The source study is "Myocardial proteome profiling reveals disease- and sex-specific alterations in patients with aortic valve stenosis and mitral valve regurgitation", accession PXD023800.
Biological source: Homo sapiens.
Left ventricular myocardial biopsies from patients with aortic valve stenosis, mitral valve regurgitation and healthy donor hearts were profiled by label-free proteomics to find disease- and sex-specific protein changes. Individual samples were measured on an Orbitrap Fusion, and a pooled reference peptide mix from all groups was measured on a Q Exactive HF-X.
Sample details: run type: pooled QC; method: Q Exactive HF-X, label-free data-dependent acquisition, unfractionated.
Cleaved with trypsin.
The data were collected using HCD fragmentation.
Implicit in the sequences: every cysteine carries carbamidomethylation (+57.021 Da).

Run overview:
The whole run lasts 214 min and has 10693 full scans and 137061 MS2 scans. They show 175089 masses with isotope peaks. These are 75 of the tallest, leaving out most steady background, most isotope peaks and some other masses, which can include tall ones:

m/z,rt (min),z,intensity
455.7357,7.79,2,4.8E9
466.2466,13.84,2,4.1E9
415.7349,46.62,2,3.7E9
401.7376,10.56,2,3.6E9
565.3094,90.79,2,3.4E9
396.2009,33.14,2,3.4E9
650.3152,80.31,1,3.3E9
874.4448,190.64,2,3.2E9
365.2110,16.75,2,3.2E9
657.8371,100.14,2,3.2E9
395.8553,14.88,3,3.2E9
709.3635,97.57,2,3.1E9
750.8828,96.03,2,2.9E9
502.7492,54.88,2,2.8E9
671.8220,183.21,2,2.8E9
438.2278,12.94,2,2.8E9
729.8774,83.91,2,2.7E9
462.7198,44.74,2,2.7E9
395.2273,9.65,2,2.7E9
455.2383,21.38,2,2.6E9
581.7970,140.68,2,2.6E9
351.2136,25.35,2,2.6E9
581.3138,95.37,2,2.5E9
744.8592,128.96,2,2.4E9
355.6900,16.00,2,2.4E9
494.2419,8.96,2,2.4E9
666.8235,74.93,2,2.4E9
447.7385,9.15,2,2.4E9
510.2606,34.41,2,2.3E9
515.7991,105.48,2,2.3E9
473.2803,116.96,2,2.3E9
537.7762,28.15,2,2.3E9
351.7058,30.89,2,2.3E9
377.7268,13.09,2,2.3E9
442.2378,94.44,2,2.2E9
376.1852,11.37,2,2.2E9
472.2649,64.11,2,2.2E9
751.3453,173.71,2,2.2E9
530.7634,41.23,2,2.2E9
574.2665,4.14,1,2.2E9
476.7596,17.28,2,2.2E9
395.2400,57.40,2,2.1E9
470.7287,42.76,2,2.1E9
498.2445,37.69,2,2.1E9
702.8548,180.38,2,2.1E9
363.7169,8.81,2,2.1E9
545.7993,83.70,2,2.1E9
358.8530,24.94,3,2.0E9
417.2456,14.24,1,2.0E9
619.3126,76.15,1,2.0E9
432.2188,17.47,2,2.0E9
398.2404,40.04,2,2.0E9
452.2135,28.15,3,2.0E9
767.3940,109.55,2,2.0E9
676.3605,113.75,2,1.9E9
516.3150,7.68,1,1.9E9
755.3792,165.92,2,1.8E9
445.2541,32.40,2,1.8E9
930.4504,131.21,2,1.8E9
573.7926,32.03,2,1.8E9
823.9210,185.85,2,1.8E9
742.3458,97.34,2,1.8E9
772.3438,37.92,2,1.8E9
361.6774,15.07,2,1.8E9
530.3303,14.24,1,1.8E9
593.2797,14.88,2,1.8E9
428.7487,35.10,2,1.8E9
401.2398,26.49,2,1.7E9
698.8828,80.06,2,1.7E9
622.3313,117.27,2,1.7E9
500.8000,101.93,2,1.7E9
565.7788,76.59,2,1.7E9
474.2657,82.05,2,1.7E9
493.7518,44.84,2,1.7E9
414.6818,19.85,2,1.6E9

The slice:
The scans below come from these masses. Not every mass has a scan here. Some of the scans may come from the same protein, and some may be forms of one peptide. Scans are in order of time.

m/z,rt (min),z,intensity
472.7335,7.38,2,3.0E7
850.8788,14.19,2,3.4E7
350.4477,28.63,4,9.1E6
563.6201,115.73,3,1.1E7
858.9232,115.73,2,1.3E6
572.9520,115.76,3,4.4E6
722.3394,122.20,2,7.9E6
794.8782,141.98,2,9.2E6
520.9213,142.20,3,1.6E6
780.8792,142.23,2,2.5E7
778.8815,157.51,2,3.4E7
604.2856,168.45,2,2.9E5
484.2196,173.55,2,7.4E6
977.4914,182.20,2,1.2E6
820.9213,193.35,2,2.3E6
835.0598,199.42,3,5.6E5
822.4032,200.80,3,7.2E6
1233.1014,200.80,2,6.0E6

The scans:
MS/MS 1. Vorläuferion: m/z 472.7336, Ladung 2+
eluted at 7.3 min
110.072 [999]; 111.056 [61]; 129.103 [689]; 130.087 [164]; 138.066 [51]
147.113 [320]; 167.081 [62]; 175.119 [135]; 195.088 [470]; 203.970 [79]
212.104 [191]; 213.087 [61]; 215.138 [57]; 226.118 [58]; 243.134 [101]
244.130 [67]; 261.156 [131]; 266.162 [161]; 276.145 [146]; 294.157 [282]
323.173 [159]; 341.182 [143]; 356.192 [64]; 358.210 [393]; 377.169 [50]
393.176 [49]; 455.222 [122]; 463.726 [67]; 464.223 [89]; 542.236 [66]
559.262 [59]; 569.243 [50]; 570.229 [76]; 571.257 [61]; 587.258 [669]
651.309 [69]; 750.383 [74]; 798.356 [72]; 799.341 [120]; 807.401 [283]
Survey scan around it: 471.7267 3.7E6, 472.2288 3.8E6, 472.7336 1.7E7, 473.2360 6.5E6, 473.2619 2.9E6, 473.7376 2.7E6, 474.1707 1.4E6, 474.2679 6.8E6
Candidate sequences: no reliable match

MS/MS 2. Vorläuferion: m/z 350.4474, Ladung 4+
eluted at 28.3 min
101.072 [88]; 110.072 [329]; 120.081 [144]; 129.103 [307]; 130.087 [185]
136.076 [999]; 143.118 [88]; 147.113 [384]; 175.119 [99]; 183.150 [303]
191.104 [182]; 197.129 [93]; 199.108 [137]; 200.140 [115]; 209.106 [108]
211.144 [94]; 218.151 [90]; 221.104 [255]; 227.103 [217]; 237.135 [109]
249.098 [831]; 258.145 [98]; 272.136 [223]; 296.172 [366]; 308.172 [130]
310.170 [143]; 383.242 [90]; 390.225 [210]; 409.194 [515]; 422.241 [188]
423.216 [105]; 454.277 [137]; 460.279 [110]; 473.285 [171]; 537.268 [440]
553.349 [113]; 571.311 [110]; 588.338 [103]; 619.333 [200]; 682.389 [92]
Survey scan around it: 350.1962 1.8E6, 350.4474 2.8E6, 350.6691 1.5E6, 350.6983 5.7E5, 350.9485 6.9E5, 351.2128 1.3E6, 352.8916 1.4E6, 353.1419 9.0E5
Candidate sequences:
#1 RDHPLPEVAHVK picked at isotope +1 (90%)
Fragment matches: immonium H = 110.072; y1-H2O = 129.103; y1-NH3 = 130.087; y1 = 147.113; b2 = 272.136; VAH internal = 308.172; b5++ = 310.170; y3 = 383.242; y7++ = 390.225; b3 = 409.194; b7++ = 423.216; y4 = 454.277; y5 = 553.349; b5 = 619.333; y6 = 682.389

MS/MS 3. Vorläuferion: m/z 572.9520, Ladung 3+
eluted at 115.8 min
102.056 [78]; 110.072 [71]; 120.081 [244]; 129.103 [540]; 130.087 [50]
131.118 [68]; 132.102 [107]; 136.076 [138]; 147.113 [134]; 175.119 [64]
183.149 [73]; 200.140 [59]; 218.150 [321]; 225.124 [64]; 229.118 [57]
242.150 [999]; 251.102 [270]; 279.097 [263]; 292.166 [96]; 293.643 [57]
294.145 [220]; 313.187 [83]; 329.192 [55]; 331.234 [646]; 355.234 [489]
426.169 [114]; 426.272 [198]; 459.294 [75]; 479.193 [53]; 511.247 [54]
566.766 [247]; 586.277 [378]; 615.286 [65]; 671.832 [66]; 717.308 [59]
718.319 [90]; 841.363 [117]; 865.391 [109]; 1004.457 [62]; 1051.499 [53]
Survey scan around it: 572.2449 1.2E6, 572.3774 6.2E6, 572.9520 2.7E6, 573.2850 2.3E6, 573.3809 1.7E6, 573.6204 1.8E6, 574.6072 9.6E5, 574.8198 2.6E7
Candidate sequences:
#1 KYPYW[+31.9898]PHQPIENL (35%)
#2 something else (65%)
Fragment matches: immonium E = 102.056; immonium H = 110.072; y1 = 132.102; immonium Y = 136.076; y2-NH3 = 229.118; b2 = 292.166; b8++ = 566.766; b9++ = 615.286; b10++ = 671.832; b7 = 1004.457

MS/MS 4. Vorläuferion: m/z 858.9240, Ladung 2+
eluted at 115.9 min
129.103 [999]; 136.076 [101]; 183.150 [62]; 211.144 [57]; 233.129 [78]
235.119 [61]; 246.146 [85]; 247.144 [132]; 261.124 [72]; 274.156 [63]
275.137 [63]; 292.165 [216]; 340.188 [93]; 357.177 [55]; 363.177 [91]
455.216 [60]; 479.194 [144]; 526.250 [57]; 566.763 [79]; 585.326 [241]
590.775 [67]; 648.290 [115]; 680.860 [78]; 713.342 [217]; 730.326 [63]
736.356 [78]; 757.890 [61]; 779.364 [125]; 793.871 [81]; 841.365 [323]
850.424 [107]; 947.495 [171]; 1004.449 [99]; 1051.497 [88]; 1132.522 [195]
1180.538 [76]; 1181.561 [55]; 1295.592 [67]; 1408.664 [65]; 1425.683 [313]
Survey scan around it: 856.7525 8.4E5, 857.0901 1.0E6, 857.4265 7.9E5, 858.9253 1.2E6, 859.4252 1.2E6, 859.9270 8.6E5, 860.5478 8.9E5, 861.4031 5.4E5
Candidate sequences:
#1 KYPYW[+31.9898]PHQPIENL (40%)
#2 something else (60%)
Fragment matches: immonium Y = 136.076; PI-CO internal = 183.150; PI internal = 211.144; YP-CO internal = 233.129; PH internal = 235.119; y2 = 246.146; YP internal = 261.124; b2-H2O = 274.156; b2-NH3 = 275.137; b2 = 292.165; PIE internal = 340.188; y3-H2O = 357.177; PHQ internal = 363.177; PYW[+31.9898] internal = 479.194; b8++ = 566.763; y5 = 585.326; y11++ = 713.342; b11++ = 736.356; PYW[+31.9898]PHQ internal = 841.365; y8 = 947.495; b8 = 1132.522; y11-NH3 = 1408.664; y11 = 1425.683

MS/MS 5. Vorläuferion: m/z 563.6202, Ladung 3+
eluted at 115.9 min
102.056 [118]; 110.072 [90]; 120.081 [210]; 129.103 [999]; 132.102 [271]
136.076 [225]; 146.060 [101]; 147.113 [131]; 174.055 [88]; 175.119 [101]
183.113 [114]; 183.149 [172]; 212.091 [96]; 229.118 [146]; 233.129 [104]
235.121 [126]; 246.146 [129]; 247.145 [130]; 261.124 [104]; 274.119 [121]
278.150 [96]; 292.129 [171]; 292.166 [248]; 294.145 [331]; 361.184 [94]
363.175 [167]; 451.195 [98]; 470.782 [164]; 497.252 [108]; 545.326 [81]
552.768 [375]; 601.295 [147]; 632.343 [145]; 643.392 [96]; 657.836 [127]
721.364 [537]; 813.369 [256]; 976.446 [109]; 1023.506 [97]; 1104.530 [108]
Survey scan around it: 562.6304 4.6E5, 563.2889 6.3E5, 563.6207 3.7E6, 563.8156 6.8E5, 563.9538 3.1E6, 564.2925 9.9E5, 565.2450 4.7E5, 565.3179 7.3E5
Candidate sequences:
#1 KYPYW[+3.9949]PHQPIENL (80%)
#2 something else (20%)
Fragment matches: immonium E = 102.056; immonium H = 110.072; y1 = 132.102; immonium Y = 136.076; y2-NH3 = 229.118; y2 = 246.146; b2 = 292.166; b8++ = 552.768; b9++ = 601.295; b10++ = 657.836; PYW[+3.9949]PHQ internal = 813.369; b8 = 1104.530

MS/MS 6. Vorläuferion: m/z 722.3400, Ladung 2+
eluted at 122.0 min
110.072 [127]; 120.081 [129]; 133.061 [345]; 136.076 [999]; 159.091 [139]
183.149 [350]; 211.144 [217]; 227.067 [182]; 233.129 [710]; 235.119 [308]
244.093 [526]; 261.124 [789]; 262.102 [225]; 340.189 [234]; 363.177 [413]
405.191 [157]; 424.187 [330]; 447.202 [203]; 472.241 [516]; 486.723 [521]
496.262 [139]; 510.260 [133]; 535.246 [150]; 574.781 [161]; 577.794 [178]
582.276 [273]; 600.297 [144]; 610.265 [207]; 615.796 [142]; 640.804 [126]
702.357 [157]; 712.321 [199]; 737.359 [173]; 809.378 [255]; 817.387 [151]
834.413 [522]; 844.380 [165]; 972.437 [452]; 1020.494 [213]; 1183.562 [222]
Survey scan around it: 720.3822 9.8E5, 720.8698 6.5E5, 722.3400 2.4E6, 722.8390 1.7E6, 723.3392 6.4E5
Candidate sequences:
#1 YPYWPHQPIEN (99%)
Fragment matches: immonium H = 110.072; y1 = 133.061; immonium Y = 136.076; immonium W = 159.091; PI-CO internal = 183.149; PI internal = 211.144; a2 = 233.129; PH internal = 235.119; y2-H2O = 244.093; b2 = 261.124; y2 = 262.102; PIE internal = 340.189; PHQ internal = 363.177; b3 = 424.187; PYW internal = 447.202; y4 = 472.241; b7++ = 486.723; b8++ = 535.246; a4 = 582.276; y5 = 600.297; b4 = 610.265; y10++ = 640.804; PHQPIE internal = 702.357; y6 = 737.359; PYWPHQ internal = 809.378; y7-NH3 = 817.387; y7 = 834.413; b6 = 844.380; b7 = 972.437; y8 = 1020.494; y9 = 1183.562

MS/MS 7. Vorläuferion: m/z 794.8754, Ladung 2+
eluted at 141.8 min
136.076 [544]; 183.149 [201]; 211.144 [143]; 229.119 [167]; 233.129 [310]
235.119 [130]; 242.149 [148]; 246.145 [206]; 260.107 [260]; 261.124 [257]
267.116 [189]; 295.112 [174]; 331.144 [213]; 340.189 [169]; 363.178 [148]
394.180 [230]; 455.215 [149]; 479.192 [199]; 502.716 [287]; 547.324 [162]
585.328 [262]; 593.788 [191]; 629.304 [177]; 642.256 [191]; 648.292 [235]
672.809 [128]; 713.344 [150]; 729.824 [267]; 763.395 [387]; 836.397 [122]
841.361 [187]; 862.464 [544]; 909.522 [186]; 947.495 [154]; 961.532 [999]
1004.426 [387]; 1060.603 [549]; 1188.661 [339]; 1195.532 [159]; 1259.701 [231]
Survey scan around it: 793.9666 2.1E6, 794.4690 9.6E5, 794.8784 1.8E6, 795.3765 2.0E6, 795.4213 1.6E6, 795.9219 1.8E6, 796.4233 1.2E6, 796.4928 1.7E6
Candidate sequences:
#1 YPYW[+31.9898]PHQPIENL (40%)
#2 something else (60%)
Fragment matches: immonium Y = 136.076; y2-NH3 = 229.119; a2 = 233.129; y2 = 246.145; b2 = 261.124; PIE internal = 340.189; PHQ internal = 363.178; PYW[+31.9898] internal = 479.192; b7++ = 502.716; y5 = 585.328; b4 = 642.256; y11++ = 713.344; PYW[+31.9898]PHQ internal = 841.361; y8 = 947.495; b7 = 1004.426

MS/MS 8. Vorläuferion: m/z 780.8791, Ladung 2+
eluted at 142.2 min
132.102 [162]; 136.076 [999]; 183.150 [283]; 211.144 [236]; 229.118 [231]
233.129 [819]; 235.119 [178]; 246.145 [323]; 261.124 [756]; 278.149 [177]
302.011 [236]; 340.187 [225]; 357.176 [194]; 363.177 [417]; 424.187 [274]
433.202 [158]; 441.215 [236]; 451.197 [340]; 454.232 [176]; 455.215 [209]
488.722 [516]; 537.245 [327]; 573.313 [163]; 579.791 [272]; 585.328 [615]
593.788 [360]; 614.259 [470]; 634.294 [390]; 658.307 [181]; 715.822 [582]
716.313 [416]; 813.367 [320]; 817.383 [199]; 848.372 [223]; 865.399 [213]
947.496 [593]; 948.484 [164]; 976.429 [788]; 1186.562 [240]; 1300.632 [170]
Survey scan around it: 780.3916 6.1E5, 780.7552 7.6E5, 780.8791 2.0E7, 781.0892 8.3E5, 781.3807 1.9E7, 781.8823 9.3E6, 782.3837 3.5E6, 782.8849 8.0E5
Compared with scan 6, this peptide measures about 117.08 Da heavier. Recurring here: scan 6's b2 and b3. Moved by the same mass, divided by the ion's charge: that scan's b8++ to 593.788 (b9++ here), y9 to 1300.632 (y10 here).
Candidate sequences:
#1 YPYW[+3.9949]PHQPIENL (90%)
Fragment matches: y1 = 132.102; immonium Y = 136.076; PI-CO internal = 183.150; PI internal = 211.144; y2-NH3 = 229.118; a2 = 233.129; PH internal = 235.119; y2 = 246.145; b2 = 261.124; PIE internal = 340.187; y3-H2O = 357.176; PHQ internal = 363.177; b3 = 424.187; PYW[+3.9949] internal = 451.197; PIEN internal = 454.232; b7++ = 488.722; b8++ = 537.245; PHQPI internal = 573.313; y5 = 585.328; b9++ = 593.788; b4 = 614.259; b10++ = 658.307; PYW[+3.9949]PHQ internal = 813.367; b6 = 848.372; y8 = 947.496; b7 = 976.429; b9 = 1186.562; y10 = 1300.632

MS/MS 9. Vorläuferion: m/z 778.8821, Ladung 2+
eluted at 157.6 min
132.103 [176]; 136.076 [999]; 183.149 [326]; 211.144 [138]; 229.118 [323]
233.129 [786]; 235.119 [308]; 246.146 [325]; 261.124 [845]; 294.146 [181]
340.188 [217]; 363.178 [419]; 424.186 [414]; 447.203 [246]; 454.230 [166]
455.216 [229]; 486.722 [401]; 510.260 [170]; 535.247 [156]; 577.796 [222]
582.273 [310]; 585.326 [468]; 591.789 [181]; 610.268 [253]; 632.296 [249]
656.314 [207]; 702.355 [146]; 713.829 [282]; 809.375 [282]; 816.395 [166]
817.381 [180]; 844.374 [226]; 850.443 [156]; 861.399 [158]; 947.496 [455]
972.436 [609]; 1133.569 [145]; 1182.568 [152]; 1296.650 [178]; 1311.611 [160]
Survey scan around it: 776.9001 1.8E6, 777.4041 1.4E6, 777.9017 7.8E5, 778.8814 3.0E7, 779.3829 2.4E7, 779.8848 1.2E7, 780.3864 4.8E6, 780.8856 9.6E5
Against scan 8, this peptide measures about 3.99 Da lighter. The peaks in common include scan 8's b2, b3, y1, y2, y5 and y8. Shifted by that mass, divided by the ion's charge: scan 8's b4 to 610.268, b6 to 844.374, b7 to 972.436, b7++ to 486.722, b8++ to 535.247.
Candidate sequences:
#1 YPYWPHQPIENL (98%)
Fragment matches: y1 = 132.103; immonium Y = 136.076; PI-CO internal = 183.149; PI internal = 211.144; y2-NH3 = 229.118; a2 = 233.129; PH internal = 235.119; y2 = 246.146; b2 = 261.124; PIE internal = 340.188; PHQ internal = 363.178; b3 = 424.186; PYW internal = 447.203; PIEN internal = 454.230; b7++ = 486.722; b8++ = 535.247; a4 = 582.273; y5 = 585.326; b9++ = 591.789; b4 = 610.268; b10++ = 656.314; PHQPIE internal = 702.355; PYWPHQ internal = 809.375; b6 = 844.374; y7 = 850.443; y8 = 947.496; b7 = 972.436; y9 = 1133.569; b9 = 1182.568; y10 = 1296.650; b10 = 1311.611

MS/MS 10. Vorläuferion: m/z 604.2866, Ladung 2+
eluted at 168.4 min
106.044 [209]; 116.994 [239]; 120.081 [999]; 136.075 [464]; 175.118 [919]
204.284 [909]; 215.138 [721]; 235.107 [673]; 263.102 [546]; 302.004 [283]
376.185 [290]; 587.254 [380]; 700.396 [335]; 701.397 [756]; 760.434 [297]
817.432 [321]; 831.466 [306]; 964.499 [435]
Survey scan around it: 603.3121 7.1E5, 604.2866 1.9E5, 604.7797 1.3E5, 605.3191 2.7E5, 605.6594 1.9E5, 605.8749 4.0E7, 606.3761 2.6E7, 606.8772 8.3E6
Candidate sequences: no peptide assigned

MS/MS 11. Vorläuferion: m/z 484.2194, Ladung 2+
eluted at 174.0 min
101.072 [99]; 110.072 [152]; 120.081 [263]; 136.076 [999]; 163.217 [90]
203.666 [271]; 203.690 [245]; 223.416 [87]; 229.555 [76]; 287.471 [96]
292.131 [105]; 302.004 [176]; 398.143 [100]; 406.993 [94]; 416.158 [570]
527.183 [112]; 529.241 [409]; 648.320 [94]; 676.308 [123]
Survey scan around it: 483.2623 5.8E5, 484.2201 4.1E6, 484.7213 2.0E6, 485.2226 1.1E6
Candidate sequences:
#1 GSFDEPTSK (60%)
#2 something else (40%)
Fragment matches: immonium F = 120.081; b3 = 292.131; y6 = 676.308

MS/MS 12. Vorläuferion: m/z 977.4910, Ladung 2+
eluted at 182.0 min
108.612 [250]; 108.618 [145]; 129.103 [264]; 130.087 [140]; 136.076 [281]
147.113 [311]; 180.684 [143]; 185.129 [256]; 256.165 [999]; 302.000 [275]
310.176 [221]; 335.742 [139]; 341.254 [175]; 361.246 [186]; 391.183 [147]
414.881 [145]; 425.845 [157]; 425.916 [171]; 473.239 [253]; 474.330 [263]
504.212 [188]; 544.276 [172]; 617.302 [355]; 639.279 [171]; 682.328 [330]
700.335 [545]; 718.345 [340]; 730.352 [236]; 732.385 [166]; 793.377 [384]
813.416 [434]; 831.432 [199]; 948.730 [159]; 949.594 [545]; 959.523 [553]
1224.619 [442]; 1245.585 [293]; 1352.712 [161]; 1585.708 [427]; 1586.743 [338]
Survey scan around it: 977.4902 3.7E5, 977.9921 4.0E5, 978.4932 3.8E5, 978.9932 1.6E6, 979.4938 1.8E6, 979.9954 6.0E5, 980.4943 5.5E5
Candidate sequences:
#1 LAALPENPPAIDWAYYK plus a sodium ion in place of a proton (+21.982 Da), site not determined (90%)
Fragment matches: y1-H2O = 129.103; y1-NH3 = 130.087; immonium Y = 136.076; y1 = 147.113; b2 = 185.129; b3 = 256.165; y2 = 310.176; y3 = 473.239; y4 = 544.276; y5 = 730.352; y13++ = 793.377; b12 = 1224.619; y10 = 1245.585; y13 = 1585.708

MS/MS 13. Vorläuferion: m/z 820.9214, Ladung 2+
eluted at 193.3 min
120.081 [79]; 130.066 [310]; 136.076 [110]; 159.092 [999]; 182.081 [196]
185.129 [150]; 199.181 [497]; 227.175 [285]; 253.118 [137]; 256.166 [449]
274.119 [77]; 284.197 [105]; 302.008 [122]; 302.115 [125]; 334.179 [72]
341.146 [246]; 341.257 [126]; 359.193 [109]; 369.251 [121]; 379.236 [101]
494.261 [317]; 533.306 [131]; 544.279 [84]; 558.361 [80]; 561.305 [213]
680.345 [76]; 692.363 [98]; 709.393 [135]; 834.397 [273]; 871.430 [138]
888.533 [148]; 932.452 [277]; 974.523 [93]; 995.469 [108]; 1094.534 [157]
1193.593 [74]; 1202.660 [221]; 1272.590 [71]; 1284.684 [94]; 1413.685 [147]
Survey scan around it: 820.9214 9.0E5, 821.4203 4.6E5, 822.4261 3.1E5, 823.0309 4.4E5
Against scan 12, the neutral mass is about 313.14 Da lighter. The peaks in common include scan 12's b2 and b3. Moved by the same mass: that scan's y10 to 932.452 (y8 here), y13 to 1272.590 (y11 here).
Candidate sequences:
#1 LAALPENPPAIDWAY (99%)
Fragment matches: immonium Y = 136.076; immonium W = 159.092; y1 = 182.081; b2 = 185.129; y2 = 253.118; b3 = 256.166; DW-CO internal = 274.119; DW internal = 302.115; PEN internal = 341.146; a4 = 341.257; b4 = 369.251; PPAI internal = 379.236; PPAID internal = 494.261; PPAIDW internal = 680.345; b7-NH3 = 692.363; b7 = 709.393; y8 = 932.452; b10 = 974.523; y11 = 1272.590

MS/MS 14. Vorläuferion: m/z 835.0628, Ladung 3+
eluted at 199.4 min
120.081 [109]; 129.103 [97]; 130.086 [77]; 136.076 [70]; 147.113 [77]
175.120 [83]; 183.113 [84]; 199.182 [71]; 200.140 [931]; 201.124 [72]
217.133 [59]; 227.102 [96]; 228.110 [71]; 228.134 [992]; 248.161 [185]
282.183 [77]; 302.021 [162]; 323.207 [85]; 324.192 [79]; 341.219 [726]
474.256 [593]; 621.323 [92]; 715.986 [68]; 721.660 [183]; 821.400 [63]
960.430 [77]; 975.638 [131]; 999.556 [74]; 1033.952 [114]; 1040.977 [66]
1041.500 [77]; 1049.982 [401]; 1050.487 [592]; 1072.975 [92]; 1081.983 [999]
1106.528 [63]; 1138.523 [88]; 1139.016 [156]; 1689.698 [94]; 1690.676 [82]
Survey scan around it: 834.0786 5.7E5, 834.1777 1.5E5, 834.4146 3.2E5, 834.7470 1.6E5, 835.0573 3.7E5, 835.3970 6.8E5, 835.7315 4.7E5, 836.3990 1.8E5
Candidate sequences:
#1 NLIPFDQM[+15.9949]TIEDLNEAFPETK, carrying a sodium ion in place of a proton (+21.982 Da) at an undetermined site (30%)
#2 NLIP[+15.9949]FDQMTIEDLNEAFPETK plus a sodium ion in place of a proton (+21.982 Da), site not determined (5%)
#3 something else (65%)
The peaks do not settle the modification site.
Fragment matches (top candidate): immonium F = 120.081; y1-H2O = 129.103; y1-NH3 = 130.086; y1 = 147.113; a2 = 200.140; PE internal = 227.102; b2 = 228.134; y2 = 248.161; b3-H2O = 323.207; b3-NH3 = 324.192; b3 = 341.219; y4 = 474.256; y5 = 621.323; y18+++ = 721.660; y7 = 821.400; y18-CH4SO++ = 1049.982; y18-CH4SO++ isotope = 1050.487; y18-H2O++ = 1072.975; y18++ = 1081.983; y19-CH4SO++ = 1106.528; y19++ = 1138.523; y19++ isotope = 1139.016

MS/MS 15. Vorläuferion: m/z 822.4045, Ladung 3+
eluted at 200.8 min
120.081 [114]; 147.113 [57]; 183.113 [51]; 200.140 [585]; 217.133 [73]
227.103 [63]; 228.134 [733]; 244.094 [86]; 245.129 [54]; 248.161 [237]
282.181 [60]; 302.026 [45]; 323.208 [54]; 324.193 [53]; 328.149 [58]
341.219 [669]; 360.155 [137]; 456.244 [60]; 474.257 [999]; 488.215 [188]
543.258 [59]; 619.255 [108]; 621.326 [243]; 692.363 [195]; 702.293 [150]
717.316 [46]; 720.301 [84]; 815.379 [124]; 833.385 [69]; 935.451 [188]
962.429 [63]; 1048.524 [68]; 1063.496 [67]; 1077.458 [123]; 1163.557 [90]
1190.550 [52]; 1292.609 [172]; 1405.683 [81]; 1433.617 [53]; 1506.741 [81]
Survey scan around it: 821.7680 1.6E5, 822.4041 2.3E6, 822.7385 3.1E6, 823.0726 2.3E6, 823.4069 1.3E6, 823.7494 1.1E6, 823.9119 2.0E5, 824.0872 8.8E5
Candidate sequences:
#1 NLIPFDQMTIEDLNEAFPETK (99%)
Fragment matches: immonium F = 120.081; y1 = 147.113; a2 = 200.140; PF-CO internal = 217.133; PE internal = 227.103; b2 = 228.134; DQ internal = 244.094; PF internal = 245.129; y2 = 248.161; b3-H2O = 323.208; b3-NH3 = 324.193; PET internal = 328.149; b3 = 341.219; PFD internal = 360.155; y4-H2O = 456.244; y4 = 474.257; PFDQ internal = 488.215; PFDQM internal = 619.255; y5 = 621.326; y6 = 692.363; PFDQMT internal = 720.301; y8 = 935.451; y9 = 1048.524; y10 = 1163.557; y11 = 1292.609; y12 = 1405.683; y13 = 1506.741

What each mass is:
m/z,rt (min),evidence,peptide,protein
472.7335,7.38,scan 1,unknown,-
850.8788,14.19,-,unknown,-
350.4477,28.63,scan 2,RDHPLPEVAHVK picked at isotope +1,COX4I1
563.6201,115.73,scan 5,KYPYW[+3.9949]PHQPIENL (uncertain),"ATP5PD, if the peptide is right"
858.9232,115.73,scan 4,KYPYW[+31.9898]PHQPIENL (only a guess),"ATP5PD, if the peptide is right"
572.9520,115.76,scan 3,KYPYW[+31.9898]PHQPIENL (only a guess),"ATP5PD, if the peptide is right"
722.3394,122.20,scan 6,YPYWPHQPIEN,ATP5PD
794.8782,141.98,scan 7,YPYW[+31.9898]PHQPIENL (only a guess),"ATP5PD, if the peptide is right"
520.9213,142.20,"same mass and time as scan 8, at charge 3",YPYW[+3.9949]PHQPIENL,ATP5PD
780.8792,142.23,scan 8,YPYW[+3.9949]PHQPIENL,ATP5PD
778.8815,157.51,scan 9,YPYWPHQPIENL,ATP5PD
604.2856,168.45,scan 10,unknown,-
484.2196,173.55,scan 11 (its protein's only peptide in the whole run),GSFDEPTSK (uncertain),"PRKG2, if the peptide is right (rests on one peptide)"
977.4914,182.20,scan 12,LAALPENPPAIDWAYYK with a sodium ion in place of a proton (+21.982 Da); the site is not settled,ATP5PD
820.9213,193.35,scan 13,LAALPENPPAIDWAY,ATP5PD
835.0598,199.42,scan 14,"NLIPFDQM[+15.9949]TIEDLNEAFPETK, carrying a sodium ion in place of a proton (+21.982 Da) at an undetermined site (only a guess)","ATP5PD, if the peptide is right"
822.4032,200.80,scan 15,NLIPFDQMTIEDLNEAFPETK,ATP5PD
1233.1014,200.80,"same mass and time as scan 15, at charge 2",NLIPFDQMTIEDLNEAFPETK,ATP5PD

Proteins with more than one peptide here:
- Scans 6, 8, 9, 12, 13 and 15: 5 peptides of ATP synthase peripheral stalk subunit d, mitochondrial (ATP5PD, O75947). These scans cover residues 42-58, 124-144 and 150-161 of its 161 residues. Scans 3, 4, 5, 7 and 14 may belong here too.